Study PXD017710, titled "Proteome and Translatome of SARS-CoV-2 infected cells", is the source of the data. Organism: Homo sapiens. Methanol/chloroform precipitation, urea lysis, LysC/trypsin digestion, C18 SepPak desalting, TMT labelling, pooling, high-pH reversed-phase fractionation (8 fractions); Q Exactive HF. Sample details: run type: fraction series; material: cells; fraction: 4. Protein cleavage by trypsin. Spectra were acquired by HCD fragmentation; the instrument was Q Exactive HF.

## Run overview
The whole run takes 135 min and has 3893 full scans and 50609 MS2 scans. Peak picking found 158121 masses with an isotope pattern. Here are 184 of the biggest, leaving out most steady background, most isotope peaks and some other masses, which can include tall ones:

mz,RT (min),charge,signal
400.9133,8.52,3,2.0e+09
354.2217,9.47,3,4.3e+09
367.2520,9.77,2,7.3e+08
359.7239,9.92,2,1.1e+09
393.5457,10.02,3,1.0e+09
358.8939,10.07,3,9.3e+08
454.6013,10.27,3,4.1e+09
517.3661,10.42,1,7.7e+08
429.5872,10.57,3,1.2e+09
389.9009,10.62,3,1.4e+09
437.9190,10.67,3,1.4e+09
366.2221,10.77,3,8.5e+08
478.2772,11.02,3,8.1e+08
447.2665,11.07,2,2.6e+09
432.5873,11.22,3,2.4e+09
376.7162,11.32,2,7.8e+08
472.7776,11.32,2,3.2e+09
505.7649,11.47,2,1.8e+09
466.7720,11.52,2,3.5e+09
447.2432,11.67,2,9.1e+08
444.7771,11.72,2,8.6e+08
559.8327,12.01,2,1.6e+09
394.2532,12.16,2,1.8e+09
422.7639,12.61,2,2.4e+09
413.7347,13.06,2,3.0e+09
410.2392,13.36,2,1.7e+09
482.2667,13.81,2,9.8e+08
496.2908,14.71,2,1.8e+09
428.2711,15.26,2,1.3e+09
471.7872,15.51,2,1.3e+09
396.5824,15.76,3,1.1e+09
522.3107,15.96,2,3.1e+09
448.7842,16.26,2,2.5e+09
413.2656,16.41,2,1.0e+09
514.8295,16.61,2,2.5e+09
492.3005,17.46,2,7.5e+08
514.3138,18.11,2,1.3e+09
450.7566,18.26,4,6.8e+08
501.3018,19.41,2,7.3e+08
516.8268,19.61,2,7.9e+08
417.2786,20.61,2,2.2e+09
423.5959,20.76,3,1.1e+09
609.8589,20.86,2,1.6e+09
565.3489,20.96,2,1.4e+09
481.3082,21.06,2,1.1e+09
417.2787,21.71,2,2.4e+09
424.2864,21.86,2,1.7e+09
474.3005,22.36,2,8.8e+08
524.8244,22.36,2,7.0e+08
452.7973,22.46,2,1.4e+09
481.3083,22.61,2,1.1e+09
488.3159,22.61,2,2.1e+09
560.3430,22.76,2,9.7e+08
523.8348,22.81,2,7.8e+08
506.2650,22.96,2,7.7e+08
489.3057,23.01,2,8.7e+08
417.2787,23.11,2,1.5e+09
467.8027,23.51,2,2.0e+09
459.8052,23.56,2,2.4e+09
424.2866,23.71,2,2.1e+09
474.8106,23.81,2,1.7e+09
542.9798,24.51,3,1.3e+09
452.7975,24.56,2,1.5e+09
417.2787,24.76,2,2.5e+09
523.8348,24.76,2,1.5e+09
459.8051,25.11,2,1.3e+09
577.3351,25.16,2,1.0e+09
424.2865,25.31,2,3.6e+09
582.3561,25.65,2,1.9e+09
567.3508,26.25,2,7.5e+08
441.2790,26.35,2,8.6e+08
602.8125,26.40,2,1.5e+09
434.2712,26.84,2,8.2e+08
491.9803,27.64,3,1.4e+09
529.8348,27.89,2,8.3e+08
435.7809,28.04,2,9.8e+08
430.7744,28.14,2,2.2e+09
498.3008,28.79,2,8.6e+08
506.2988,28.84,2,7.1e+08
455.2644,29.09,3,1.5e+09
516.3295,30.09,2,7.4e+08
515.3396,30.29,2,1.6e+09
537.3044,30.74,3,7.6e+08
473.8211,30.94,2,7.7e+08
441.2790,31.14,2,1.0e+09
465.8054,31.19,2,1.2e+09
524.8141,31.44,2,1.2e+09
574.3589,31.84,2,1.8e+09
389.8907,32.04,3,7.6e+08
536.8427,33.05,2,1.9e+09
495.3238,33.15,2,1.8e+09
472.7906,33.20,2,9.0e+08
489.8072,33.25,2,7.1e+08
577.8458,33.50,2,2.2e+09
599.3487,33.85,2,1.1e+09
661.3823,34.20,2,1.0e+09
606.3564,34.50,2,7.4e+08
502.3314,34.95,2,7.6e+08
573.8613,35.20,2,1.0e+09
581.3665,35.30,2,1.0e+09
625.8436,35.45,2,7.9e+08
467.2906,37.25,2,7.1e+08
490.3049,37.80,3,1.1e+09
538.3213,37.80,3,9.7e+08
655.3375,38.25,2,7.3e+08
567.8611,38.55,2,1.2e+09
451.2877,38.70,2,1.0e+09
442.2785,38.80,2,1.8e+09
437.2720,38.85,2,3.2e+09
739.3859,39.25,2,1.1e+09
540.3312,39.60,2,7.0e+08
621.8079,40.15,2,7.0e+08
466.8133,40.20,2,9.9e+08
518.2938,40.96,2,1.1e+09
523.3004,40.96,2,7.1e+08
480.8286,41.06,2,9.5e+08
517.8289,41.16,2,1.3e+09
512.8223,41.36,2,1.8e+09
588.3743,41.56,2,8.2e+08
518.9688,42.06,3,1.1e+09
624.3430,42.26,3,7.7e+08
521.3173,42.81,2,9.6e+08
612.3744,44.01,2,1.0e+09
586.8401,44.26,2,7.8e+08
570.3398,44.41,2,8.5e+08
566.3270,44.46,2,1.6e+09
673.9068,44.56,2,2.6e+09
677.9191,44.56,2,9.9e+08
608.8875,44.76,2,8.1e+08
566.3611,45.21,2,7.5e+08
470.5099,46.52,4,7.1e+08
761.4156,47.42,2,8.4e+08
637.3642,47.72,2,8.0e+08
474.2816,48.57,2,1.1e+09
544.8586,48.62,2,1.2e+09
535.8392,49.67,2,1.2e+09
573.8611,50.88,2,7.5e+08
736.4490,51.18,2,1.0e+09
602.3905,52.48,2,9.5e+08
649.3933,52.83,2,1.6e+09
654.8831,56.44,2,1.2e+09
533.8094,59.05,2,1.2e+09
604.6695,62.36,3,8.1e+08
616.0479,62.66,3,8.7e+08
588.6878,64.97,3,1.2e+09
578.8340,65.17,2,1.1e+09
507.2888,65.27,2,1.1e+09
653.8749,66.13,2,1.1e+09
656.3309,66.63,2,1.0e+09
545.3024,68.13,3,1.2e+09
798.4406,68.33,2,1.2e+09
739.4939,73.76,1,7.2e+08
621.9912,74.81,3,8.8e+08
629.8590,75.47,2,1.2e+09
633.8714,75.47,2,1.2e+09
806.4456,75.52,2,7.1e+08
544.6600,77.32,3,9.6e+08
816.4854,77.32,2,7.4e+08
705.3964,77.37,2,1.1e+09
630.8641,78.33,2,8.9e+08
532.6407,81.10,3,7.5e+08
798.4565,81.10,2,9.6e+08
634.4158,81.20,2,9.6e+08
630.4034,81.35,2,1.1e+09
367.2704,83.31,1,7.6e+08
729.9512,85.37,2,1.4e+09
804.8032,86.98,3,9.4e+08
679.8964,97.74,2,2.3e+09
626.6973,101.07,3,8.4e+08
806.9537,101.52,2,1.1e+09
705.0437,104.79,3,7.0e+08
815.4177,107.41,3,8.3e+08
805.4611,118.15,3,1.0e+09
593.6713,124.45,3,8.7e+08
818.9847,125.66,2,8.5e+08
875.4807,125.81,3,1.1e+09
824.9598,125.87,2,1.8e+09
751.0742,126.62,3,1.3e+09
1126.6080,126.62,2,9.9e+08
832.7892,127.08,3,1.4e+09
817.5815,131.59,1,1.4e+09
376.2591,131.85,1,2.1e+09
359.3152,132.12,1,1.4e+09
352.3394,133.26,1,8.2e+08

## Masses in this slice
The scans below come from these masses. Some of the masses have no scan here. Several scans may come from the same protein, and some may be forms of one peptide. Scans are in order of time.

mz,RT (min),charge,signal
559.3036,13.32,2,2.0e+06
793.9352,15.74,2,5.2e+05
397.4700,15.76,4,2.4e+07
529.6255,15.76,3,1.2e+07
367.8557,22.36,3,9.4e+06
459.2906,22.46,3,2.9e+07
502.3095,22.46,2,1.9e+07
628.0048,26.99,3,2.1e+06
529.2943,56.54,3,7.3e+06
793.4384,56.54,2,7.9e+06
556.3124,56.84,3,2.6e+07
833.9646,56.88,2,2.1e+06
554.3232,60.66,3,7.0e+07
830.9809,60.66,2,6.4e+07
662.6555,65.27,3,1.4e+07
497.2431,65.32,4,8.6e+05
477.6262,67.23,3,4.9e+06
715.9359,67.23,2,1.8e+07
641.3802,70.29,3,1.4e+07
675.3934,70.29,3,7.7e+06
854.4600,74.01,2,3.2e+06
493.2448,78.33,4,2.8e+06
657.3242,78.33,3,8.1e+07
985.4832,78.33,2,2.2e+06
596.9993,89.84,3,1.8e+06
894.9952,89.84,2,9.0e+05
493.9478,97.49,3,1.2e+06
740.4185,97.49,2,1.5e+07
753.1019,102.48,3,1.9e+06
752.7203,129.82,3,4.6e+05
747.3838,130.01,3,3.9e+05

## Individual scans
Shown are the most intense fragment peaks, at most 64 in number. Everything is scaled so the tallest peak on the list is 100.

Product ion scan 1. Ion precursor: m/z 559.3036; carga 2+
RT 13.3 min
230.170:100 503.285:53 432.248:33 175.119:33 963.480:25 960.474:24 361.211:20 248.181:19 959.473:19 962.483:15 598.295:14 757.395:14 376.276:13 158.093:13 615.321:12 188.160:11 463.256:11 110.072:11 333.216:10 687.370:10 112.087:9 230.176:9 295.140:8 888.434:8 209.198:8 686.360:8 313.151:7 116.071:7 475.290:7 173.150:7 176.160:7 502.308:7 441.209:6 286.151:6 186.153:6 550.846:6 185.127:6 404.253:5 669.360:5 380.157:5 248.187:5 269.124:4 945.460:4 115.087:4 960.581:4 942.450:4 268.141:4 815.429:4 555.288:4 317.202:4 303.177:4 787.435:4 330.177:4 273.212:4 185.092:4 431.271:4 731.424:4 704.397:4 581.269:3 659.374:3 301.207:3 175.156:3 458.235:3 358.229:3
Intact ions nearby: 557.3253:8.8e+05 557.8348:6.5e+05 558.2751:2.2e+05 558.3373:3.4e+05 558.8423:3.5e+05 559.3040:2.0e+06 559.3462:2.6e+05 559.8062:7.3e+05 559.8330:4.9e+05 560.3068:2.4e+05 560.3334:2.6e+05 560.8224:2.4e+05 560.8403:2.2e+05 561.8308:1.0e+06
Interpretation: [+229.1629]-MAAPSQQR [99%]
From: Cytosolic iron-sulfur assembly component 3 (CIAO3, Q9H6Q4)
Peak annotations: 112.087 -> Imm-R-NH3 | 158.093 -> y1-NH3+ | 175.119 -> y1+ | 230.170 -> whole tag | 286.151 -> y2-NH3+ | 295.140 -> int PSQ-H2O | 303.177 -> y2+ | 313.151 -> int PSQ | 333.216 -> a1+ | 361.211 -> b1+ | 404.253 -> a2+ | 432.248 -> b2+ | 441.209 -> int PSQQ | 475.290 -> a3+ | 503.285 -> b3+ | 598.295 -> y5-NH3+ | 615.321 -> y5+ | 659.374 -> a5+ | 669.360 -> b5-H2O+ | 686.360 -> y6+ | 687.370 -> b5+ | 757.395 -> y7+ | 787.435 -> a6+ | 815.429 -> b6+

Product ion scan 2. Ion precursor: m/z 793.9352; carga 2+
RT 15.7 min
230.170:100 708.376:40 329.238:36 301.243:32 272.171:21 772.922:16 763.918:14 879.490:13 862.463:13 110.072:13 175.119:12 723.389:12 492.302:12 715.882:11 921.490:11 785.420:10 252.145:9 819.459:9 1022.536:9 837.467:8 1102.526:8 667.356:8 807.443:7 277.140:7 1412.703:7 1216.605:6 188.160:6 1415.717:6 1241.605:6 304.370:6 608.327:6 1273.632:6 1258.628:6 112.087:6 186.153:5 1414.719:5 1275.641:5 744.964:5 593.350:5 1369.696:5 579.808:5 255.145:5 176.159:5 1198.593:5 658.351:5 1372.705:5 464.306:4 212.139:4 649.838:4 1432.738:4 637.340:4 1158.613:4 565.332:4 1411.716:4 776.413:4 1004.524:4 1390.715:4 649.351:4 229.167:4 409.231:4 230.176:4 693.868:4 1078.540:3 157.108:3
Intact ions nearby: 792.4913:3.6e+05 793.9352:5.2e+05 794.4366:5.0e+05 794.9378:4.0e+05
Interpretation: [+229.1629]-VYTDVNTHRPR [99%]
From: Casein kinase II subunit alpha (CSNK2A1, P68400) (or a close relative)
Peak annotations: 110.072 -> Imm-H | 112.087 -> Imm-R-NH3 | 157.108 -> y1-H2O+ | 175.119 -> y1+ | 230.170 -> whole tag | 255.145 -> y2-NH3+ | 272.171 -> y2+ | 301.243 -> a1+ | 329.238 -> b1+ | 464.306 -> a2+ | 492.302 -> b2+ | 565.332 -> y4+ | 593.350 -> b3+ | 649.351 -> y5-NH3+ | 649.838 -> b9-NH3++ | 658.351 -> b9++ | 708.376 -> b4+ | 785.420 -> precursor-NH3++ | 807.443 -> b5+ | 862.463 -> y7-NH3+ | 879.490 -> y7+ | 921.490 -> b6+ | 1004.524 -> b7-H2O+ | 1022.536 -> b7+ | 1078.540 -> y9-NH3+ | 1241.605 -> y10-NH3+ | 1258.628 -> y10+

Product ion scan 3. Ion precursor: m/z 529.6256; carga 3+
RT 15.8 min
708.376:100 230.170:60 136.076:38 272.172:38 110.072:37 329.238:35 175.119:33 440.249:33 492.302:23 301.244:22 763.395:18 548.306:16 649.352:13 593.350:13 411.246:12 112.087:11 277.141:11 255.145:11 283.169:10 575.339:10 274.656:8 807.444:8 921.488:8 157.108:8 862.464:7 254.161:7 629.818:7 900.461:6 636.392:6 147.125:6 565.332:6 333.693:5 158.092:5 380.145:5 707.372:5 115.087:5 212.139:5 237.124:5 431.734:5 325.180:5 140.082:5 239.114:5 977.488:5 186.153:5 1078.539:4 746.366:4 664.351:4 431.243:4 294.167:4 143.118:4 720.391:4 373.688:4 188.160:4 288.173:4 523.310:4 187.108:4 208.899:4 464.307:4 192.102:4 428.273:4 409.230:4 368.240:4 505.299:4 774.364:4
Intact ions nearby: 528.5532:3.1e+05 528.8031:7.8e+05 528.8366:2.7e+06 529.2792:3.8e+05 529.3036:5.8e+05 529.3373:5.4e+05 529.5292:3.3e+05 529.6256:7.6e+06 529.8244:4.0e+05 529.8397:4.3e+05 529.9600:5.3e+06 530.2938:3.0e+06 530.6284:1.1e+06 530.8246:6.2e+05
Same neutral mass as scan 2, at another charge and at about the same time. The peaks in common include scan 2's b2+, b3+, b4+, b5+, b6+, y1+, y2+ and y4+.
Interpretation: [+229.1629]-VYTDVNTHRPR [99%]
From: Casein kinase II subunit alpha (CSNK2A1, P68400) (or a close relative)
Peak annotations: 110.072 -> Imm-H | 112.087 -> Imm-R-NH3 | 136.076 -> Imm-Y | 157.108 -> y1-H2O+ | 158.092 -> y1-NH3+ | 175.119 -> y1+ | 230.170 -> whole tag | 239.114 -> int TH | 254.161 -> y2-H2O+ | 255.145 -> y2-NH3+ | 272.172 -> y2+ | 274.656 -> y4-NH3++ | 283.169 -> y4++ | 294.167 -> int HR | 301.244 -> a1+ | 325.180 -> y5-NH3++ | 329.238 -> b1+ | 333.693 -> y5++ | 380.145 -> int YTD | 411.246 -> y3-NH3+ | 428.273 -> y3+ | 431.243 -> y7-H2O++ | 431.734 -> y7-NH3++ | 440.249 -> y7++ | 464.307 -> a2+ | 492.302 -> b2+ | 548.306 -> y4-NH3+ | 565.332 -> y4+ | 575.339 -> b3-H2O+ | 593.350 -> b3+ | 629.818 -> y10++ | 649.352 -> y5-NH3+ | 708.376 -> b4+ | 763.395 -> y6-NH3+ | 807.444 -> b5+ | 862.464 -> y7-NH3+ | 921.488 -> b6+ | 977.488 -> y8-NH3+ | 1078.539 -> y9-NH3+

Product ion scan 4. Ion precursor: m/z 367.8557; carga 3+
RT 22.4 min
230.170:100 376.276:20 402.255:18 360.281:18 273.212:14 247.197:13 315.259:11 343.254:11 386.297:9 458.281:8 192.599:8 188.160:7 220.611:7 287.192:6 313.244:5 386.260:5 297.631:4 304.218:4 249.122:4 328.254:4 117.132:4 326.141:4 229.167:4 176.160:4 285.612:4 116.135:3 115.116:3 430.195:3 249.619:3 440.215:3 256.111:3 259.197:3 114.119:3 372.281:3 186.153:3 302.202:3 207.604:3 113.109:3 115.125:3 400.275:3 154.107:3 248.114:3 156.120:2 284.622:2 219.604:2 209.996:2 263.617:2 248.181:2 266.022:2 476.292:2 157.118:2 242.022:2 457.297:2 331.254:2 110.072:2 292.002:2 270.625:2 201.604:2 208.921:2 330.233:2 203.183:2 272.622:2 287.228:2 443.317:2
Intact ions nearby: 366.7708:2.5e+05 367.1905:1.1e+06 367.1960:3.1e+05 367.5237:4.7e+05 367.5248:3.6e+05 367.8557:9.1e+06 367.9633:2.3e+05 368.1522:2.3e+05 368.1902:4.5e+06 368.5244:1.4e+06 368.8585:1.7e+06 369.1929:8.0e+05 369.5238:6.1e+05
Interpretation: unassigned

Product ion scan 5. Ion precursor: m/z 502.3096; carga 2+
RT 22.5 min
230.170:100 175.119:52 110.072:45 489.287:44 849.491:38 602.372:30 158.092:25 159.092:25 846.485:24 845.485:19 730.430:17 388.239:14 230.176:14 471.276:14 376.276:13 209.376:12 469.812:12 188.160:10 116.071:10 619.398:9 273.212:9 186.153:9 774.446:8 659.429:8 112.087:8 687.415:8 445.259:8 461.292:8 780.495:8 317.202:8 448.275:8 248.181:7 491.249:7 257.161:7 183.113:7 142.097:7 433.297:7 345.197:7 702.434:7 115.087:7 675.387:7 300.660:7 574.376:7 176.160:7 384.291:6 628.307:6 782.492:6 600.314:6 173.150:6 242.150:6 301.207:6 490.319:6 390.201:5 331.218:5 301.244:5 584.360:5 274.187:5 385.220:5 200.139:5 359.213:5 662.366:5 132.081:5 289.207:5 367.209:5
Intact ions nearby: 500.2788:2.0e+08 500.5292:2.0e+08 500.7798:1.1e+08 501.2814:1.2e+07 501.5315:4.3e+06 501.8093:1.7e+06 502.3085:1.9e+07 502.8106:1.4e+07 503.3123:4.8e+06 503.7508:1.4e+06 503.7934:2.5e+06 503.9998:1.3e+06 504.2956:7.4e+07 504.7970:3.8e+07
Interpretation: [+229.1629]-SATLQVR [99%]
From: RNA-binding protein NOB1 (NOB1, Q9ULX3)
Peak annotations: 112.087 -> Imm-R-NH3 | 158.092 -> y1-NH3+ | 175.119 -> y1+ | 230.170 -> whole tag | 257.161 -> y2-NH3+ | 274.187 -> y2+ | 289.207 -> a1+ | 317.202 -> b1+ | 385.220 -> y3-NH3+ | 388.239 -> b2+ | 461.292 -> a3+ | 471.276 -> b3-H2O+ | 489.287 -> b3+ | 574.376 -> a4+ | 584.360 -> b4-H2O+ | 602.372 -> b4+ | 687.415 -> y6+ | 702.434 -> a5+ | 730.430 -> b5+

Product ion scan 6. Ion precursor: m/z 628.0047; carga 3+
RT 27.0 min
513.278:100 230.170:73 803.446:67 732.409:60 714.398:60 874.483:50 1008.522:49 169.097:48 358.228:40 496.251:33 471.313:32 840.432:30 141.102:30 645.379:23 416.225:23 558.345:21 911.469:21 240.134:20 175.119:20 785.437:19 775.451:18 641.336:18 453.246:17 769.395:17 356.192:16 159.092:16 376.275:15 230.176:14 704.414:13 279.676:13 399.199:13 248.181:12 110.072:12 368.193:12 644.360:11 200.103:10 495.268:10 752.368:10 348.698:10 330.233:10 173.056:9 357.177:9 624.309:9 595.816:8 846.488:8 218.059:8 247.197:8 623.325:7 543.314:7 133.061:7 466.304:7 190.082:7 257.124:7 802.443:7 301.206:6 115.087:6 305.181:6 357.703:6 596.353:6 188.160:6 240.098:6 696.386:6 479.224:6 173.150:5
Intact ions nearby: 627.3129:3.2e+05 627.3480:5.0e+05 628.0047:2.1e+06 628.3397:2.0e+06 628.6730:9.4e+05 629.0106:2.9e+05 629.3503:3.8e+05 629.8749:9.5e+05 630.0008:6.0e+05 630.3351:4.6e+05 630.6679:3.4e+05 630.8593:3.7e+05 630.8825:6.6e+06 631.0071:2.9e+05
Interpretation: [+229.1629]-QLSSSAAPAAQQPPGSR [99%]
From: Two pore channel protein 1 (TPCN1, Q9ULQ1)
Peak annotations: 141.102 -> int AP-CO | 169.097 -> int AP | 175.119 -> y1+ | 200.103 -> y4-NH3++ | 230.170 -> whole tag | 240.134 -> int AAP | 257.124 -> int QQ | 330.233 -> a1+ | 358.228 -> b1+ | 368.193 -> int PAAQ | 399.199 -> y4-NH3+ | 416.225 -> y4+ | 471.313 -> b2+ | 495.268 -> y5-H2O+ | 496.251 -> y5-NH3+ | 513.278 -> y5+ | 558.345 -> b3+ | 623.325 -> y6-H2O+ | 624.309 -> y6-NH3+ | 641.336 -> y6+ | 645.379 -> b4+ | 704.414 -> a5+ | 714.398 -> b5-H2O+ | 732.409 -> b5+ | 752.368 -> y7-NH3+ | 769.395 -> y7+ | 775.451 -> a6+ | 785.437 -> b6-H2O+ | 803.446 -> b6+ | 840.432 -> y8+ | 846.488 -> a7+ | 874.483 -> b7+ | 911.469 -> y9+ | 1008.522 -> y10+

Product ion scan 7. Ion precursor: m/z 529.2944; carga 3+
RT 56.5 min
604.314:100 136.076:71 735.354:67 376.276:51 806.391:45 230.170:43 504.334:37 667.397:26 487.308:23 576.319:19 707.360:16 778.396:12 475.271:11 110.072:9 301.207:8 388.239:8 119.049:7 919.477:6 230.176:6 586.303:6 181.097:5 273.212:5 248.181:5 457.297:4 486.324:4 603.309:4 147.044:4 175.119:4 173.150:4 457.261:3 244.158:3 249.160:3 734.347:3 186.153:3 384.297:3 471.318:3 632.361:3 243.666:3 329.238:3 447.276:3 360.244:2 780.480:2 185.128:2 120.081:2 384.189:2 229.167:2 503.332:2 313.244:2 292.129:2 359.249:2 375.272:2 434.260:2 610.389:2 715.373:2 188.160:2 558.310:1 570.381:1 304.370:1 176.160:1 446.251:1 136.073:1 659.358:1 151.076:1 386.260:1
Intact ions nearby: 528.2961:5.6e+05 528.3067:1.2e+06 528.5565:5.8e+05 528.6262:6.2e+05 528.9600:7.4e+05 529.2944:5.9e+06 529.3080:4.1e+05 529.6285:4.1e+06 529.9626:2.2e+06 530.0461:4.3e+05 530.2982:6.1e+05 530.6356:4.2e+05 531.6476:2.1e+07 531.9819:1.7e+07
Interpretation: [+229.1629]-ASSEMALYQK[+229.1629] [99%]
From: Mitochondrial inner membrane protein OXA1L (OXA1L, Q15070)
Peak annotations: 136.076 -> Imm-Y | 185.128 -> int AL | 230.170 -> whole tag | 244.158 -> y2-NH3++ | 273.212 -> a1+ | 292.129 -> int YQ | 301.207 -> b1+ | 359.249 -> y1-NH3+ | 360.244 -> a2+ | 376.276 -> y1+ | 388.239 -> b2+ | 447.276 -> a3+ | 457.261 -> b3-H2O+ | 475.271 -> b3+ | 486.324 -> y2-H2O+ | 487.308 -> y2-NH3+ | 504.334 -> y2+ | 576.319 -> a4+ | 586.303 -> b4-H2O+ | 604.314 -> b4+ | 667.397 -> y3+ | 707.360 -> a5+ | 735.354 -> b5+ | 778.396 -> a6+ | 780.480 -> y4+ | 806.391 -> b6+ | 919.477 -> b7+

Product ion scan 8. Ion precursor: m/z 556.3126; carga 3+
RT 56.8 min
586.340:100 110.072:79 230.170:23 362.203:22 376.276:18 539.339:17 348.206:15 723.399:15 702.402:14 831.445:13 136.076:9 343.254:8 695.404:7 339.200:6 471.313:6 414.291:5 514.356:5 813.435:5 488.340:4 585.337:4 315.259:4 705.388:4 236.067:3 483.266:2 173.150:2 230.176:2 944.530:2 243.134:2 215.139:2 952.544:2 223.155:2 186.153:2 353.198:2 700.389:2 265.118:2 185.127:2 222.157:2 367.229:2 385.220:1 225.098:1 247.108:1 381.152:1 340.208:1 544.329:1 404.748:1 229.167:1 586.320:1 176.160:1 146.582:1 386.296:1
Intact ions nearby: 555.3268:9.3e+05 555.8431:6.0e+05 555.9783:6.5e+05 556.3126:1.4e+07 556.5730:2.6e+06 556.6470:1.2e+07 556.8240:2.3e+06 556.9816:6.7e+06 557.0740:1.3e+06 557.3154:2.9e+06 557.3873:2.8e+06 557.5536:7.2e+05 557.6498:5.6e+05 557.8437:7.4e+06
Interpretation: [+229.1629]-LAGDHIEYYK[+229.1629] [99%]
From: Mitochondrial inner membrane protein OXA1L (OXA1L, Q15070)
Peak annotations: 110.072 -> Imm-H | 136.076 -> Imm-Y | 215.139 -> int IE-CO | 230.170 -> whole tag | 243.134 -> int IE | 315.259 -> a1+ | 343.254 -> b1+ | 353.198 -> b5-H2O++ | 362.203 -> b5++ | 376.276 -> y1+ | 381.152 -> int AGDH | 386.296 -> a2+ | 414.291 -> b2+ | 471.313 -> b3+ | 483.266 -> b7++ | 539.339 -> y2+ | 586.340 -> b4+ | 695.404 -> a5+ | 702.402 -> y3+ | 705.388 -> b5-H2O+ | 723.399 -> b5+ | 813.435 -> y4-H2O+ | 831.445 -> y4+ | 944.530 -> y5+

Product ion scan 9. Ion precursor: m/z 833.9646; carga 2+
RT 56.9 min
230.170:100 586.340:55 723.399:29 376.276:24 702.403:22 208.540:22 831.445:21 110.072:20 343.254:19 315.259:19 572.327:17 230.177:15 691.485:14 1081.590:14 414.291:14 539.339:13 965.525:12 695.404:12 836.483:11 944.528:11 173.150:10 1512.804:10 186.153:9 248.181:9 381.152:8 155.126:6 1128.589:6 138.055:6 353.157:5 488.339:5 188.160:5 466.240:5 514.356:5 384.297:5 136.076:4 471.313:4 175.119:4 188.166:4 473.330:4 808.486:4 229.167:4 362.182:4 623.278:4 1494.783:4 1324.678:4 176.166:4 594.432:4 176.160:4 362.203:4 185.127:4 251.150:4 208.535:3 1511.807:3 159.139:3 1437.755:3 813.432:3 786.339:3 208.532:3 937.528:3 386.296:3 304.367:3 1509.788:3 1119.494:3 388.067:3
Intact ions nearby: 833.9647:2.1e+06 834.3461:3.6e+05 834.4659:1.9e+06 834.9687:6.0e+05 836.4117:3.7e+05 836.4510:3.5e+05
The same neutral mass as scan 8, at another charge and at about the same time. The peaks in common include that scan's b4+, b5+, b5++, y1+, y2+, y3+, y4+ and y5+.
Interpretation: [+229.1629]-LAGDHIEYYK[+229.1629] [99%]
From: Mitochondrial inner membrane protein OXA1L (OXA1L, Q15070)
Peak annotations: 110.072 -> Imm-H | 136.076 -> Imm-Y | 230.170 -> whole tag | 251.150 -> int HI | 315.259 -> a1+ | 343.254 -> b1+ | 362.203 -> b5++ | 376.276 -> y1+ | 381.152 -> int AGDH | 386.296 -> a2+ | 414.291 -> b2+ | 471.313 -> b3+ | 539.339 -> y2+ | 586.340 -> b4+ | 695.404 -> a5+ | 702.403 -> y3+ | 723.399 -> b5+ | 808.486 -> a6+ | 813.432 -> y4-H2O+ | 831.445 -> y4+ | 836.483 -> b6+ | 937.528 -> a7+ | 944.528 -> y5+ | 965.525 -> b7+ | 1081.590 -> y6+ | 1128.589 -> b8+ | 1324.678 -> y9+

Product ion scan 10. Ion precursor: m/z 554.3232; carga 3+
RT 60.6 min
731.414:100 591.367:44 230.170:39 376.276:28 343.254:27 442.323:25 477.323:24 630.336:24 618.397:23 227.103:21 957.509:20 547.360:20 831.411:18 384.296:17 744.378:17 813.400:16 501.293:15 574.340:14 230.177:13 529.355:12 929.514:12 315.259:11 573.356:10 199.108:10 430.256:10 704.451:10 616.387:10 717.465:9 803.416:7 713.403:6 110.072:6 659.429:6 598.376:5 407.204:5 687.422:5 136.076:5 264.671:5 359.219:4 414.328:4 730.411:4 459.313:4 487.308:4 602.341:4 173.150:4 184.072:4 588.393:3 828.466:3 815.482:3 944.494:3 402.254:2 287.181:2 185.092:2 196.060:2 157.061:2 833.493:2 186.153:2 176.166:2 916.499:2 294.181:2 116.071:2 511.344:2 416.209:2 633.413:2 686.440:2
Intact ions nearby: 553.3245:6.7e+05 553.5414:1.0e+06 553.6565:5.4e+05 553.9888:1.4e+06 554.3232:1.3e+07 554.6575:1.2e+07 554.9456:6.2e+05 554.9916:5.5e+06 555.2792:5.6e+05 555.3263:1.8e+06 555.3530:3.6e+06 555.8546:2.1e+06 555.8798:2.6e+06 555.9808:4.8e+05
Interpretation: [+229.1629]-LVSSDPEINTK[+229.1629] [99%]
From: Nuclear migration protein nudC (NUDC, Q9Y266)
Peak annotations: 199.108 -> int PE-CO | 227.103 -> int PE | 230.170 -> whole tag | 287.181 -> y3-H2O++ | 315.259 -> a1+ | 343.254 -> b1+ | 376.276 -> y1+ | 414.328 -> a2+ | 442.323 -> b2+ | 459.313 -> y2-H2O+ | 477.323 -> y2+ | 511.344 -> b3-H2O+ | 529.355 -> b3+ | 573.356 -> y3-H2O+ | 574.340 -> y3-NH3+ | 588.393 -> a4+ | 591.367 -> y3+ | 598.376 -> b4-H2O+ | 616.387 -> b4+ | 686.440 -> y4-H2O+ | 687.422 -> y4-NH3+ | 704.451 -> y4+ | 713.403 -> b5-H2O+ | 731.414 -> b5+ | 815.482 -> y5-H2O+ | 828.466 -> b6+ | 833.493 -> y5+ | 929.514 -> a7+ | 957.509 -> b7+

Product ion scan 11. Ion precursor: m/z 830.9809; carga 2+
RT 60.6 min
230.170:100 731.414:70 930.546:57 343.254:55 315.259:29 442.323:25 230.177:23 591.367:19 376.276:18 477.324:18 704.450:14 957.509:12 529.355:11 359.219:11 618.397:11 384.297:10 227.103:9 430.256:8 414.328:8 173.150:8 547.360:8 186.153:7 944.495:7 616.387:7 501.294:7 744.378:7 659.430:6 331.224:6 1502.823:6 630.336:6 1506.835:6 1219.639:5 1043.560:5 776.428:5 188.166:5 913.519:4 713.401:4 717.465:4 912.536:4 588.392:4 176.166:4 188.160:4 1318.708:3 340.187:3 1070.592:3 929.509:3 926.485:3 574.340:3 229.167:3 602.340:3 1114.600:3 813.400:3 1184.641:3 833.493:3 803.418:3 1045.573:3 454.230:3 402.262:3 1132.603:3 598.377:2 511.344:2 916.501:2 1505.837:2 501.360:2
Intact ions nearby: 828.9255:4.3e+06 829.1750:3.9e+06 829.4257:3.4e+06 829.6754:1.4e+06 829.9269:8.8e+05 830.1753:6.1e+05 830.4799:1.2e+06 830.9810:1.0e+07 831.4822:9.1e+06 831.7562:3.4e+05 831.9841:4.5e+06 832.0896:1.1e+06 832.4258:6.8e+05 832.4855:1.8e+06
Same neutral mass as scan 10, at another charge and at about the same time. Recurring here: scan 10's b4+, b5+, b7+, y1+, y2+, y3+, y4+ and y5+.
Interpretation: [+229.1629]-LVSSDPEINTK[+229.1629] [99%]
From: Nuclear migration protein nudC (NUDC, Q9Y266)
Peak annotations: 227.103 -> int PE | 230.170 -> whole tag | 315.259 -> a1+ | 340.187 -> int PEI | 343.254 -> b1+ | 376.276 -> y1+ | 414.328 -> a2+ | 442.323 -> b2+ | 454.230 -> int PEIN | 477.324 -> y2+ | 501.360 -> a3+ | 511.344 -> b3-H2O+ | 529.355 -> b3+ | 574.340 -> y3-NH3+ | 588.392 -> a4+ | 591.367 -> y3+ | 598.377 -> b4-H2O+ | 616.387 -> b4+ | 704.450 -> y4+ | 713.401 -> b5-H2O+ | 731.414 -> b5+ | 833.493 -> y5+ | 912.536 -> y6-H2O+ | 913.519 -> y6-NH3+ | 929.509 -> a7+ | 930.546 -> y6+ | 957.509 -> b7+ | 1045.573 -> y7+ | 1070.592 -> b8+ | 1114.600 -> y8-H2O+ | 1132.603 -> y8+ | 1184.641 -> b9+ | 1219.639 -> y9+ | 1318.708 -> y10+

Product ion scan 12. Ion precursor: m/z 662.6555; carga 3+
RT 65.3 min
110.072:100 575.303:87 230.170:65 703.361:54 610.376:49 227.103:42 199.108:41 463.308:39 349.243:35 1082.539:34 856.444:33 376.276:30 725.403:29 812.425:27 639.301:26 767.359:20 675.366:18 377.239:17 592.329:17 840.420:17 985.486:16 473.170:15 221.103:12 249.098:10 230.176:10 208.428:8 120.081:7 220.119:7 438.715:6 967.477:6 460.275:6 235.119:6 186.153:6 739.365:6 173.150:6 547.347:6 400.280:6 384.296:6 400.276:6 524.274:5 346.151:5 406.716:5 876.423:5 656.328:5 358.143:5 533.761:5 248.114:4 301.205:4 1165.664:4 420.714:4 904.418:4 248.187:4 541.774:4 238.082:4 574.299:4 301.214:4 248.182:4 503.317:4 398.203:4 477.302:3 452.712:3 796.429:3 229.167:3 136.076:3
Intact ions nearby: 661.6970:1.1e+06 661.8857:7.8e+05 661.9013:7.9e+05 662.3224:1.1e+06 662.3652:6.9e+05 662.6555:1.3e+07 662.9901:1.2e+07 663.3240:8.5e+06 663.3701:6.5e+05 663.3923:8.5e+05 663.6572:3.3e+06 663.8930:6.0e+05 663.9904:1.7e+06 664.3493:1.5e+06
Interpretation: [+229.1629]-FM[+15.9949]DQHPEMDFSK[+229.1629] [99%]
From: Nuclear migration protein nudC (NUDC, Q9Y266)
Peak annotations: 110.072 -> Imm-H | 120.081 -> Imm-F | 199.108 -> int PE-CO | 227.103 -> int PE | 230.170 -> whole tag | 235.119 -> int HP | 349.243 -> a1+ | 358.143 -> int PEM | 376.276 -> y1+ | 377.239 -> b1+ | 452.712 -> b5++ | 460.275 -> b2-CH4SO+ | 463.308 -> y2+ | 473.170 -> int PEMD | 524.274 -> b2+ | 541.774 -> y7++ | 575.303 -> b3-CH4SO+ | 610.376 -> y3+ | 639.301 -> b3+ | 703.361 -> b4-CH4SO+ | 725.403 -> y4+ | 739.365 -> a4+ | 767.359 -> b4+ | 840.420 -> b5-CH4SO+ | 856.444 -> y5+ | 876.423 -> a5+ | 904.418 -> b5+ | 967.477 -> y6-H2O+ | 985.486 -> y6+ | 1082.539 -> y7+

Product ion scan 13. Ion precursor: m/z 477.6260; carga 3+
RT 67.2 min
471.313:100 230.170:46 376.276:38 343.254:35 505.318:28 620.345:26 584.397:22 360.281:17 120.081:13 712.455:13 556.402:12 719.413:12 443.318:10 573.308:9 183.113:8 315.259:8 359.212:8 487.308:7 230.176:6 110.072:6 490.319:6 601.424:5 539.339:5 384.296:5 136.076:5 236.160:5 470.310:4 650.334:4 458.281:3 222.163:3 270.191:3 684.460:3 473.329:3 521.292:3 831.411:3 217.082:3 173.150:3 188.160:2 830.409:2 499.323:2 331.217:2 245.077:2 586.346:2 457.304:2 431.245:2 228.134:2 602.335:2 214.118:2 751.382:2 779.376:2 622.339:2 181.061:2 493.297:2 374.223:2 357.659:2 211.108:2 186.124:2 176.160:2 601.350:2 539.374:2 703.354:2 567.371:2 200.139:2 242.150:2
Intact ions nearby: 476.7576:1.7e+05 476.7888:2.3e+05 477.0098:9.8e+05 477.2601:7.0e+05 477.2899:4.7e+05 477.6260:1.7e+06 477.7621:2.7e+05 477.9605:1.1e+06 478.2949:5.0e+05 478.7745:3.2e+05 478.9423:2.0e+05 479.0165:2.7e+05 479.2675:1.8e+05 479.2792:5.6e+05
Interpretation: [+229.1629]-LQIQVDEK[+229.1629] [99%]
From: Iron-sulfur cluster assembly enzyme ISCU (ISCU, Q9H1K1)
Peak annotations: 200.139 -> int QV-CO | 217.082 -> int DE-CO | 228.134 -> int QV | 230.170 -> whole tag | 242.150 -> int QI | 245.077 -> int DE | 315.259 -> a1+ | 343.254 -> b1+ | 376.276 -> y1+ | 443.318 -> a2+ | 471.313 -> b2+ | 487.308 -> y2-H2O+ | 505.318 -> y2+ | 556.402 -> a3+ | 567.371 -> b3-NH3+ | 584.397 -> b3+ | 602.335 -> y3-H2O+ | 620.345 -> y3+ | 684.460 -> a4+ | 712.455 -> b4+ | 719.413 -> y4+

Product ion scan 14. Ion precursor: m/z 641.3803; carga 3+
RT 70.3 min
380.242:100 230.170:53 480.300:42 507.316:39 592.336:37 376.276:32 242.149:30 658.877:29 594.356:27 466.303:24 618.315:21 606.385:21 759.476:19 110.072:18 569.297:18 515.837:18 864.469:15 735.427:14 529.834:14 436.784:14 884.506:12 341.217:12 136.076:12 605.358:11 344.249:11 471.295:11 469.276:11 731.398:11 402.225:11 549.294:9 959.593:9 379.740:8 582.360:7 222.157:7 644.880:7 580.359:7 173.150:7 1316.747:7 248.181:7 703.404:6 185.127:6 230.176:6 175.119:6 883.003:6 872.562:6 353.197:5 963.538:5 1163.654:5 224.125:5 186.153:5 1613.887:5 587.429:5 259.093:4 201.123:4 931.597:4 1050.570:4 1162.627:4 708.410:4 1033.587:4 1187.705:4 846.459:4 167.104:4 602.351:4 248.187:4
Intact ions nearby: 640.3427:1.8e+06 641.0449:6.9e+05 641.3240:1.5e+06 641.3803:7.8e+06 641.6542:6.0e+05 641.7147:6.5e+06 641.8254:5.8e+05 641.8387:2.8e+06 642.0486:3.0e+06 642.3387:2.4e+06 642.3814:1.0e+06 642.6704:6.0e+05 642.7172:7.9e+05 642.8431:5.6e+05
Interpretation: [+229.1629]-K[+229.1629]GDLSVEEVMK[+229.1629] [99%]
From: Uncharacterized protein KIAA1143 (KIAA1143, Q96AT1)
Peak annotations: 201.123 -> int LS | 230.170 -> whole tag | 259.093 -> int EE | 376.276 -> y1+ | 380.242 -> b3++ | 436.784 -> b4++ | 471.295 -> b5-H2O++ | 480.300 -> b5++ | 507.316 -> y2+ | 529.834 -> b6++ | 587.429 -> b1+ | 594.356 -> b7++ | 606.385 -> y3+ | 658.877 -> b8++ | 708.410 -> b9++ | 735.427 -> y4+ | 759.476 -> b3+ | 846.459 -> y5-H2O+ | 864.469 -> y5+ | 872.562 -> b4+ | 931.597 -> a5+ | 959.593 -> b5+ | 963.538 -> y6+ | 1050.570 -> y7+ | 1163.654 -> y8+ | 1187.705 -> b7+ | 1316.747 -> b8+

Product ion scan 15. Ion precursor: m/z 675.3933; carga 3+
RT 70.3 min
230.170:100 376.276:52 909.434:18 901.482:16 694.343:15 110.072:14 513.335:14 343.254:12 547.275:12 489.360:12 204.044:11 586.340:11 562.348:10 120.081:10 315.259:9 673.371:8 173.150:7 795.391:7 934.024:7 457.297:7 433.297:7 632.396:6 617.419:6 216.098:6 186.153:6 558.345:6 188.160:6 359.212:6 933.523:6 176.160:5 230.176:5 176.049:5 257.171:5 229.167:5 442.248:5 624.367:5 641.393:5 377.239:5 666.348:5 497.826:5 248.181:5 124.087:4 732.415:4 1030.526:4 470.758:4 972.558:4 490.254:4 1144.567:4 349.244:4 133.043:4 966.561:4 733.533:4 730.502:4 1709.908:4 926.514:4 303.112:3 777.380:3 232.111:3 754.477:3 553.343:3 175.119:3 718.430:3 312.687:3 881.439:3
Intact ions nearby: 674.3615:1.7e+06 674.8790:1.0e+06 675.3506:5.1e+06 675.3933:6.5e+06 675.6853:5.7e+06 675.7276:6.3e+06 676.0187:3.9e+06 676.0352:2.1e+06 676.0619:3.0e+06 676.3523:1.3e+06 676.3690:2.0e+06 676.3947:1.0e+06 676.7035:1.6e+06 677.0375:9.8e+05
Interpretation: [+229.1629]-LNESLDENFK[+229.1629]K[+229.1629] [99%]
From: BAR/IMD domain-containing adapter protein 2-like 1 (BAIAP2L1, Q9UHR4)
Peak annotations: 120.081 -> Imm-F | 230.170 -> whole tag | 315.259 -> a1+ | 343.254 -> b1+ | 376.276 -> y1+ | 457.297 -> b2+ | 497.826 -> y4++ | 553.343 -> y5-H2O++ | 558.345 -> a3+ | 562.348 -> y5++ | 586.340 -> b3+ | 673.371 -> b4+ | 733.533 -> y2+ | 901.482 -> b6+ | 1030.526 -> b7+ | 1144.567 -> b8+
Probable co-eluting peptide: [+229.1629]-EMGFTNMTEIQHK[+229.1629], 3+, precursor 675.35. Ions: 490.254 -> b2+ | 513.335 -> y2+ | 547.275 -> b3+ | 641.393 -> y3+ | 694.343 -> b4+ | 754.477 -> y4+ | 795.391 -> b5+ | 909.434 -> b6+

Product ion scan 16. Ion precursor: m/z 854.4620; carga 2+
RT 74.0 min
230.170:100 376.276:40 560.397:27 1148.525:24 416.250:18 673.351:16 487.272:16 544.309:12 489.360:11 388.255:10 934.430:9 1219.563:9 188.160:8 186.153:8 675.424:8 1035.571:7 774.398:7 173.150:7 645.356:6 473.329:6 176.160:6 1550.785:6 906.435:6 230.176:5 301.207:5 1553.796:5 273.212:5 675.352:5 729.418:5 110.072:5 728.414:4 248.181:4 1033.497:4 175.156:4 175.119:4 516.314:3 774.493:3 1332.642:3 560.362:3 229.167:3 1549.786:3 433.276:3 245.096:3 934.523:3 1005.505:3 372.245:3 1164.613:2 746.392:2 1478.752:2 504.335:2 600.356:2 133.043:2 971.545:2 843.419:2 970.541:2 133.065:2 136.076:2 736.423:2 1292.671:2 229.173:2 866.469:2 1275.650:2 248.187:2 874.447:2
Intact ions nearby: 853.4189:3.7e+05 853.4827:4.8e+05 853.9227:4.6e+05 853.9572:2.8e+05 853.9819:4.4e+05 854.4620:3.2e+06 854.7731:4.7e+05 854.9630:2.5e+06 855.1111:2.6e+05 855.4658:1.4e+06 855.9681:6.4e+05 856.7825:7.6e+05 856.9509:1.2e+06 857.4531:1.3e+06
Interpretation: [+229.1629]-WQETC[+57.0215]VDAIK[+229.1629] [99%]
From: BAR/IMD domain-containing adapter protein 2-like 1 (BAIAP2L1, Q9UHR4)
Peak annotations: 133.043 -> Imm-C(cam) | 230.170 -> whole tag | 376.276 -> y1+ | 388.255 -> a1+ | 416.250 -> b1+ | 489.360 -> y2+ | 516.314 -> a2+ | 544.309 -> b2+ | 560.397 -> y3+ | 645.356 -> a3+ | 673.351 -> b3+ | 675.424 -> y4+ | 774.398 -> b4+ | 774.493 -> y5+ | 906.435 -> a5+ | 934.430 -> b5+ | 934.523 -> y6+ | 1005.505 -> a6+ | 1033.497 -> b6+ | 1035.571 -> y7+ | 1148.525 -> b7+ | 1164.613 -> y8+ | 1219.563 -> b8+ | 1275.650 -> y9-NH3+ | 1292.671 -> y9+ | 1332.642 -> b9+

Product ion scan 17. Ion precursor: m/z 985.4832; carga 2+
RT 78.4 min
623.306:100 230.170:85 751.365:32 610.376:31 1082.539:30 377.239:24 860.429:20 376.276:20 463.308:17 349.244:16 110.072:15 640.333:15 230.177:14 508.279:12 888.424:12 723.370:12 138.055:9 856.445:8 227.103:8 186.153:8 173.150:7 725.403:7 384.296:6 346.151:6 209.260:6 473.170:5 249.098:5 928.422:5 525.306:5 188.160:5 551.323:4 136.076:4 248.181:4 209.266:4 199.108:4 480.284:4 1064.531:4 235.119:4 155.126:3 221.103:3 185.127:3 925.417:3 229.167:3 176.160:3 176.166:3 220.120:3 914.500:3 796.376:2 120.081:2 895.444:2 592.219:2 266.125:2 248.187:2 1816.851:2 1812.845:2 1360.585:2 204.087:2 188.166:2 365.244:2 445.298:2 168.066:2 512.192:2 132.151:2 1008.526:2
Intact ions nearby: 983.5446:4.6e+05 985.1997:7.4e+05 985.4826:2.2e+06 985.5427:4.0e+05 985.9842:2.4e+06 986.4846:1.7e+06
Against scan 12, the neutral mass is about 15.99 Da lighter. Shared peaks include scan 12's b1+, y1+, y2+, y3+, y4+, y5+ and y7+. Moved by the same mass: that scan's b2+ to 508.279, b3+ to 623.306, b4+ to 751.365, b5+ to 888.424.
Interpretation: [+229.1629]-FMDQHPEMDFSK[+229.1629] [99%]
From: Nuclear migration protein nudC (NUDC, Q9Y266)
Peak annotations: 110.072 -> Imm-H | 120.081 -> Imm-F | 199.108 -> int PE-CO | 227.103 -> int PE | 230.170 -> whole tag | 235.119 -> int HP | 266.125 -> int QH | 349.244 -> a1+ | 376.276 -> y1+ | 377.239 -> b1+ | 445.298 -> y2-H2O+ | 463.308 -> y2+ | 473.170 -> int PEMD | 480.284 -> a2+ | 508.279 -> b2+ | 512.192 -> int MDQH | 610.376 -> y3+ | 623.306 -> b3+ | 723.370 -> a4+ | 725.403 -> y4+ | 751.365 -> b4+ | 856.445 -> y5+ | 860.429 -> a5+ | 888.424 -> b5+ | 1064.531 -> y7-H2O+ | 1082.539 -> y7+ | 1360.585 -> b9+

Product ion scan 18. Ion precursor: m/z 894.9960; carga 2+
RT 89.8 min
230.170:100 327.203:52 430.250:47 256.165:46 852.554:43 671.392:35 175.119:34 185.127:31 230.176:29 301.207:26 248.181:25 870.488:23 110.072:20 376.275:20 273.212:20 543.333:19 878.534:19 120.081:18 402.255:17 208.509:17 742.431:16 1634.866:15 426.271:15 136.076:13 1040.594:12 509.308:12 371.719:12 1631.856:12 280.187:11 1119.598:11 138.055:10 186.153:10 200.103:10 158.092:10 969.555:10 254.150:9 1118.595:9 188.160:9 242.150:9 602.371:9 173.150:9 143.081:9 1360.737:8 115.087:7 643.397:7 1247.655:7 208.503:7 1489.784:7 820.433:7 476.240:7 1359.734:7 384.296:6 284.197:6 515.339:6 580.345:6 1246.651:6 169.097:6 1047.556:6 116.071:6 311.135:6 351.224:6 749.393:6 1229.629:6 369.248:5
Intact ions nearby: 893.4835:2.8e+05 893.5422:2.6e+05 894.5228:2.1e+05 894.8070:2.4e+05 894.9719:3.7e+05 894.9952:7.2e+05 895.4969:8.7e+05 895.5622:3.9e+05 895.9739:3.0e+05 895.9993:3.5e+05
Interpretation: [+229.1629]-AELQAQVAFLQGER [99%]
From: Striatin-4 (STRN4, Q9NRL3)
Peak annotations: 120.081 -> Imm-F | 158.092 -> y1-NH3+ | 175.119 -> y1+ | 230.170 -> whole tag | 273.212 -> a1+ | 301.207 -> b1+ | 402.255 -> a2+ | 430.250 -> b2+ | 515.339 -> a3+ | 543.333 -> b3+ | 643.397 -> a4+ | 671.392 -> b4+ | 742.431 -> b5+ | 749.393 -> y6+ | 820.433 -> y7+ | 870.488 -> b6+ | 969.555 -> b7+ | 1040.594 -> b8+ | 1047.556 -> y9+ | 1118.595 -> y10+ | 1119.598 -> y10+ iso1 | 1229.629 -> y11-NH3+ | 1246.651 -> y11+ | 1247.655 -> y11+ iso1 | 1359.734 -> y12+ | 1360.737 -> y12+ iso1

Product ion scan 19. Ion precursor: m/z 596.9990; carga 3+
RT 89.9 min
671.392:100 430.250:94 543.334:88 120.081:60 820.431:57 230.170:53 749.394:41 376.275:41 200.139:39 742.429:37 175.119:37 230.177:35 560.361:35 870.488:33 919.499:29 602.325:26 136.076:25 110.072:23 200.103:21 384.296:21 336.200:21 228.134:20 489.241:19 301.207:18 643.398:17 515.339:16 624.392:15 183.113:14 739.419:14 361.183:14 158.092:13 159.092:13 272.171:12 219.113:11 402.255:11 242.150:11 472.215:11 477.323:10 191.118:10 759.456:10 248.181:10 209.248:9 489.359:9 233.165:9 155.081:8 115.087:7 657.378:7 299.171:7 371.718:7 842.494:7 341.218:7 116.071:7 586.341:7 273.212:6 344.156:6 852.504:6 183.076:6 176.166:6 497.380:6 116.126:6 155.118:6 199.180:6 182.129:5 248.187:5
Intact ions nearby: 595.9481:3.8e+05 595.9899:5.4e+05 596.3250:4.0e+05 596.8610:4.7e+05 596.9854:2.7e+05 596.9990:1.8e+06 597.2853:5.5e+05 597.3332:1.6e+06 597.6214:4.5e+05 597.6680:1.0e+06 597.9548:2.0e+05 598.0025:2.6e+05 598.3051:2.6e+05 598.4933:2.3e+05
The same neutral mass as scan 18, at another charge and at about the same time. Shared peaks include that scan's b2+, b3+, b4+, b5+, b6+, y1+, y6+ and y7+.
Interpretation: [+229.1629]-AELQAQVAFLQGER [99%]
From: Striatin-4 (STRN4, Q9NRL3)
Peak annotations: 120.081 -> Imm-F | 158.092 -> y1-NH3+ | 175.119 -> y1+ | 191.118 -> int AF-CO | 200.103 -> int QA | 200.139 -> int QV-CO | 219.113 -> int AF | 228.134 -> int QV | 230.170 -> whole tag | 242.150 -> int LQ | 273.212 -> a1+ | 299.171 -> int AQV | 301.207 -> b1+ | 344.156 -> y3-NH3+ | 361.183 -> y3+ | 402.255 -> a2+ | 430.250 -> b2+ | 472.215 -> y4-NH3+ | 489.241 -> y4+ | 515.339 -> a3+ | 543.334 -> b3+ | 602.325 -> y5+ | 643.398 -> a4+ | 671.392 -> b4+ | 742.429 -> b5+ | 749.394 -> y6+ | 820.431 -> y7+ | 842.494 -> a6+ | 870.488 -> b6+ | 919.499 -> y8+

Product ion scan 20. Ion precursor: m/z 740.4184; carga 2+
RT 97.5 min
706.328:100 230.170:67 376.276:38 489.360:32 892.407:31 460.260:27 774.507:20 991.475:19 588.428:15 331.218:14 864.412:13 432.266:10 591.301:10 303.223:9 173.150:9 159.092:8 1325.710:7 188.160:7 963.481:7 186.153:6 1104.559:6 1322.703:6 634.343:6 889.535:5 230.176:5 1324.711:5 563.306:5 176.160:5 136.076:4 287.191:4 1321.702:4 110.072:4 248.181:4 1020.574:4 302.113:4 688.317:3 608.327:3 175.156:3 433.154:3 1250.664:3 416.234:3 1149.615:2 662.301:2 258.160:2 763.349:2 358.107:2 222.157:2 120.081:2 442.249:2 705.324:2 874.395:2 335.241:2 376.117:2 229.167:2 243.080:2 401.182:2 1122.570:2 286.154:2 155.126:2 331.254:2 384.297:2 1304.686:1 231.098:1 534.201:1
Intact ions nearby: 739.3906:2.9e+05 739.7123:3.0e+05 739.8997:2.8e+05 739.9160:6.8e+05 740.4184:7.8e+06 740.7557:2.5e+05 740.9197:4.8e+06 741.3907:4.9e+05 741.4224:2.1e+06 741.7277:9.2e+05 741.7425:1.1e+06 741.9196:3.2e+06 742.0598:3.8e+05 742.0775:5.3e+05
Interpretation: [+229.1629]-TEMDWVLK[+229.1629] [99%]
From: Heterogeneous nuclear ribonucleoprotein F (HNRNPF, P52597)
Peak annotations: 159.092 -> Imm-W | 230.170 -> whole tag | 258.160 -> int WV-CO | 286.154 -> int WV | 302.113 -> int DW | 303.223 -> a1+ | 331.218 -> b1+ | 358.107 -> int EMD-H2O | 376.117 -> int EMD | 376.276 -> y1+ | 401.182 -> int DWV | 432.266 -> a2+ | 433.154 -> int MDW | 442.249 -> b2-H2O+ | 460.260 -> b2+ | 489.360 -> y2+ | 563.306 -> a3+ | 588.428 -> y3+ | 591.301 -> b3+ | 688.317 -> b4-H2O+ | 706.328 -> b4+ | 774.507 -> y4+ | 864.412 -> a5+ | 874.395 -> b5-H2O+ | 889.535 -> y5+ | 892.407 -> b5+ | 963.481 -> a6+ | 991.475 -> b6+ | 1020.574 -> y6+ | 1104.559 -> b7+ | 1149.615 -> y7+

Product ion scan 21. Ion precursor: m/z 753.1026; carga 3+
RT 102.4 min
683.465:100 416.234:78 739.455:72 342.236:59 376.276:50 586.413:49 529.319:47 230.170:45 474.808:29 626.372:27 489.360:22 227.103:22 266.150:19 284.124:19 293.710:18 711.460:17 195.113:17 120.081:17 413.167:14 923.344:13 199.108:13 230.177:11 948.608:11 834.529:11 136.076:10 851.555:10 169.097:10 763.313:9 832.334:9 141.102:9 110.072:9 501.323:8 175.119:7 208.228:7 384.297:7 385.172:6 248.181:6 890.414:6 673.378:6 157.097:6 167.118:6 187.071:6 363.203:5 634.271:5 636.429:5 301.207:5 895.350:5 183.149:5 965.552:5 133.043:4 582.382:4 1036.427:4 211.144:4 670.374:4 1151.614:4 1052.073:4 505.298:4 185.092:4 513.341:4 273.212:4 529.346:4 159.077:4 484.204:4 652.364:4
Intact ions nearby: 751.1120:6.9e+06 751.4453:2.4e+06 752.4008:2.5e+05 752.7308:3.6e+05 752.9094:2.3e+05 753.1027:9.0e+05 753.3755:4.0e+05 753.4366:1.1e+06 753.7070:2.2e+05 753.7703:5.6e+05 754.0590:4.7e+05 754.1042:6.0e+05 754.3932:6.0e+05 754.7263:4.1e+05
Interpretation: [+229.1629]-ADIPLPEGEASPPAPPLK[+229.1629] [99%]
From: V-type proton ATPase 116 kDa subunit a 2 (ATP6V0A2, Q9Y487)
Peak annotations: 141.102 -> int PA-CO | 157.097 -> int SP-CO | 159.077 -> int AS | 167.118 -> int PP-CO | 169.097 -> int PA | 183.149 -> int IP-CO | 185.092 -> int SP | 187.071 -> int EG | 195.113 -> int PP | 199.108 -> int PE-CO | 211.144 -> int IP | 227.103 -> int PE | 230.170 -> whole tag | 266.150 -> int PPA | 273.212 -> a1+ | 284.124 -> int PEG | 293.710 -> y3++ | 301.207 -> b1+ | 342.236 -> y4++ | 363.203 -> int PPAP | 376.276 -> y1+ | 385.172 -> int EASP | 413.167 -> int PEGE | 416.234 -> b2+ | 474.808 -> y7++ | 484.204 -> int PEGEA | 489.360 -> y2+ | 501.323 -> a3+ | 529.319 -> b3+ | 586.413 -> y3+ | 626.372 -> b4+ | 683.465 -> y4+ | 711.460 -> a5+ | 739.455 -> b5+ | 834.529 -> y6-NH3+ | 851.555 -> y6+ | 948.608 -> y7+ | 965.552 -> b7+ | 1151.614 -> b9+

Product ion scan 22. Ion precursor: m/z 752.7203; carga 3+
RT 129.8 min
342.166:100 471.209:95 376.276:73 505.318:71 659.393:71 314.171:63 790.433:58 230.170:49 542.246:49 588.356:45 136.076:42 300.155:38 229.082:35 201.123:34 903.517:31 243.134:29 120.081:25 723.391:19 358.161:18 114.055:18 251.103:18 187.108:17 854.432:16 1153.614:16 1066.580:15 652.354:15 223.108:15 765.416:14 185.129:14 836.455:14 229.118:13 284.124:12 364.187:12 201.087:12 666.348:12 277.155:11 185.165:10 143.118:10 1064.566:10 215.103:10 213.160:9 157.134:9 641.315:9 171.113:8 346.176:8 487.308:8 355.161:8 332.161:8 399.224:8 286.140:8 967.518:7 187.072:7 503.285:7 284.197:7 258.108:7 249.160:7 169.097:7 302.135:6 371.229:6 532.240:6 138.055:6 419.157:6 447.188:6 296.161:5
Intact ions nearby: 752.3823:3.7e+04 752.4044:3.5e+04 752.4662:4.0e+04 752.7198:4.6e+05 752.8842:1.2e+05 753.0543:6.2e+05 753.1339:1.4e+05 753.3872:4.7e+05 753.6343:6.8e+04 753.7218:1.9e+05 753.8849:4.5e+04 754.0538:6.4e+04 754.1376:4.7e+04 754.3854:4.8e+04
Interpretation: [+42.0106]-ADLEAVLADVSYLMAM[+15.9949]EK[+229.1629] [99%]
From: Beta-adrenergic receptor kinase 1 (GRK2, P25098) (or a close relative)
Peak annotations: 114.055 -> b1+ | 136.076 -> Imm-Y | 143.118 -> int AV-CO | 157.134 -> int LA-CO | 169.097 -> int VS-H2O | 171.113 -> int AV | 185.129 -> int LA | 185.165 -> int VL-CO | 187.072 -> int AD | 187.108 -> int VS | 201.087 -> a2+ | 201.123 -> int DL-CO | 213.160 -> int VL | 215.103 -> int DV | 223.108 -> int SY-CO | 229.082 -> b2+ | 229.118 -> int DL | 230.170 -> whole tag | 243.134 -> int LE | 249.160 -> int YL-CO | 251.103 -> int SY | 277.155 -> int YL | 284.124 -> int DVS-H2O | 284.197 -> int AVL | 286.140 -> int ADV | 300.155 -> int EAV | 302.135 -> int DVS | 314.171 -> a3+ | 342.166 -> b3+ | 346.176 -> int SYL-H2O | 358.161 -> int DLE | 364.187 -> int SYL | 376.276 -> y1+ | 399.224 -> int VLAD | 471.209 -> b4+ | 487.308 -> y2-H2O+ | 505.318 -> y2+ | 542.246 -> b5+ | 588.356 -> y3-CH4SO+ | 641.315 -> b6+ | 652.354 -> y3+ | 659.393 -> y4-CH4SO+ | 723.391 -> y4+ | 790.433 -> y5-CH4SO+ | 854.432 -> y5+ | 903.517 -> y6-CH4SO+ | 967.518 -> y6+ | 1066.580 -> y7-CH4SO+ | 1153.614 -> y8-CH4SO+
Probable co-eluting peptide: [+229.1629]-LC[+57.0215]YVALDFEQEMATAASSSSLEK[+229.1629], 4+, precursor 752.88. Ions: 503.285 -> b2+ | 666.348 -> b3+ | 765.416 -> b4+ | 836.455 -> b5+ | 1064.566 -> b7+

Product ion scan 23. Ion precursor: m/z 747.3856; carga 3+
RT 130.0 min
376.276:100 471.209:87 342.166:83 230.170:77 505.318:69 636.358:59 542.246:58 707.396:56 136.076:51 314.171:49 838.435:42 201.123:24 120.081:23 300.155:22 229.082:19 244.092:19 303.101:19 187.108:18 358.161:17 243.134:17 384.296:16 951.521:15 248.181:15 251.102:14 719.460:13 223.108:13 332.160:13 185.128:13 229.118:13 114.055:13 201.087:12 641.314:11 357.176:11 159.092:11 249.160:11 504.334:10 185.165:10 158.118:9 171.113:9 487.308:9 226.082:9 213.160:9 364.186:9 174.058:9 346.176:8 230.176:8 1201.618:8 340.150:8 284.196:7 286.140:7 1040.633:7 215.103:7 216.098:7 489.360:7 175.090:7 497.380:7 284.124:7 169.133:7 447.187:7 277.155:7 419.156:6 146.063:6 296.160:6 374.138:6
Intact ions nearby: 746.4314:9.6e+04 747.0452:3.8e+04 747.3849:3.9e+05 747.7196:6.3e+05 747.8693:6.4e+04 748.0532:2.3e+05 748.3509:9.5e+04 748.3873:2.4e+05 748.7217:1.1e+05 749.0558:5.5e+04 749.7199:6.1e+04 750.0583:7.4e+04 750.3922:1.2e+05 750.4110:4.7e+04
Relative to scan 22, the neutral mass is about 16.00 Da lighter. Recurring here: that scan's b1+, b2+, b3+, b4+, b5+, b6+, y1+ and y2+. Moved by the same mass: that scan's y3+ to 636.358, y4+ to 707.396, y5+ to 838.435, y6+ to 951.521.
Interpretation: [+42.0106]-ADLEAVLADVSYLMAMEK[+229.1629] [99%]
From: Beta-adrenergic receptor kinase 1 (GRK2, P25098) (or a close relative)
Peak annotations: 114.055 -> b1+ | 136.076 -> Imm-Y | 171.113 -> int AV | 185.128 -> int LA | 185.165 -> int VL-CO | 187.108 -> int VS | 201.087 -> a2+ | 201.123 -> int DL-CO | 213.160 -> int VL | 215.103 -> int DV | 223.108 -> int SY-CO | 229.082 -> b2+ | 229.118 -> int DL | 230.170 -> whole tag | 243.134 -> int LE | 249.160 -> int YL-CO | 251.102 -> int SY | 277.155 -> int YL | 284.196 -> int AVL | 286.140 -> int ADV | 300.155 -> int EAV | 314.171 -> a3+ | 340.150 -> int DLE-H2O | 342.166 -> b3+ | 346.176 -> int SYL-H2O | 358.161 -> int DLE | 364.186 -> int SYL | 376.276 -> y1+ | 471.209 -> b4+ | 487.308 -> y2-H2O+ | 505.318 -> y2+ | 542.246 -> b5+ | 636.358 -> y3+ | 641.314 -> b6+ | 707.396 -> y4+ | 838.435 -> y5+ | 951.521 -> y6+ | 1201.618 -> y8+

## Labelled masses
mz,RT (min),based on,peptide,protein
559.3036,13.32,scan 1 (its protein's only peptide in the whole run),[+229.1629]-MAAPSQQR,CIAO3 (rests on one peptide)
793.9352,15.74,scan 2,[+229.1629]-VYTDVNTHRPR,CSNK2A1 (or a close relative)
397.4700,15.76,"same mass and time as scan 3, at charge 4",[+229.1629]-VYTDVNTHRPR,CSNK2A1 (or a close relative)
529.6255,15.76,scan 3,[+229.1629]-VYTDVNTHRPR,CSNK2A1 (or a close relative)
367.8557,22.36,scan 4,no label,-
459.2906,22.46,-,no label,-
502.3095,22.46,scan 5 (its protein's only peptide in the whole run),[+229.1629]-SATLQVR,NOB1 (rests on one peptide)
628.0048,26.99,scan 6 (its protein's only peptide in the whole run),[+229.1629]-QLSSSAAPAAQQPPGSR,TPCN1 (rests on one peptide)
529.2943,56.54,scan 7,[+229.1629]-ASSEMALYQK[+229.1629],OXA1L
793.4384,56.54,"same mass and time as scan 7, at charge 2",[+229.1629]-ASSEMALYQK[+229.1629],OXA1L
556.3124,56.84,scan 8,[+229.1629]-LAGDHIEYYK[+229.1629],OXA1L
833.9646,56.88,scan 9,[+229.1629]-LAGDHIEYYK[+229.1629],OXA1L
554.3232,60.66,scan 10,[+229.1629]-LVSSDPEINTK[+229.1629],NUDC
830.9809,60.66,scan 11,[+229.1629]-LVSSDPEINTK[+229.1629],NUDC
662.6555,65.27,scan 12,[+229.1629]-FM[+15.9949]DQHPEMDFSK[+229.1629],NUDC
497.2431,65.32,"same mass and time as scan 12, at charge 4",[+229.1629]-FM[+15.9949]DQHPEMDFSK[+229.1629],NUDC
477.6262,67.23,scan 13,[+229.1629]-LQIQVDEK[+229.1629],ISCU
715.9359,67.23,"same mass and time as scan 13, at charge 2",[+229.1629]-LQIQVDEK[+229.1629],ISCU
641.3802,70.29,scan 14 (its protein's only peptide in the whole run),[+229.1629]-K[+229.1629]GDLSVEEVMK[+229.1629],KIAA1143 (rests on one peptide)
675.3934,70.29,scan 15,[+229.1629]-LNESLDENFK[+229.1629]K[+229.1629],BAIAP2L1
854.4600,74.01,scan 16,[+229.1629]-WQETC[+57.0215]VDAIK[+229.1629],BAIAP2L1
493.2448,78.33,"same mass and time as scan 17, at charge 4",[+229.1629]-FMDQHPEMDFSK[+229.1629],NUDC
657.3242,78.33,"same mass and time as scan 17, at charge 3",[+229.1629]-FMDQHPEMDFSK[+229.1629],NUDC
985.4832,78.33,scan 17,[+229.1629]-FMDQHPEMDFSK[+229.1629],NUDC
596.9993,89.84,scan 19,[+229.1629]-AELQAQVAFLQGER,STRN4
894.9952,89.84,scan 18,[+229.1629]-AELQAQVAFLQGER,STRN4
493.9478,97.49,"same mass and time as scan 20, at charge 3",[+229.1629]-TEMDWVLK[+229.1629],HNRNPF
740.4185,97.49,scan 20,[+229.1629]-TEMDWVLK[+229.1629],HNRNPF
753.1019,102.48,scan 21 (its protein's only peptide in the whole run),[+229.1629]-ADIPLPEGEASPPAPPLK[+229.1629],ATP6V0A2 (rests on one peptide)
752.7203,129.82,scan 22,[+42.0106]-ADLEAVLADVSYLMAM[+15.9949]EK[+229.1629],GRK2 (or a close relative)
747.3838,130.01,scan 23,[+42.0106]-ADLEAVLADVSYLMAMEK[+229.1629],GRK2 (or a close relative)

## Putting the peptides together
- Scans 7, 8 and 9: 2 peptides of Mitochondrial inner membrane protein OXA1L (OXA1L, Q15070). These scans cover residues 188-207 of its 435 residues.
- Scans 10, 11, 12 and 17: 2 peptides of Nuclear migration protein nudC (NUDC, Q9Y266). These scans cover residues 257-267 and 316-327 of its 331 residues.
- Scans 15 and 16: 2 peptides of BAR/IMD domain-containing adapter protein 2-like 1 (BAIAP2L1, Q9UHR4). These scans cover residues 85-95 and 225-234 of its 511 residues.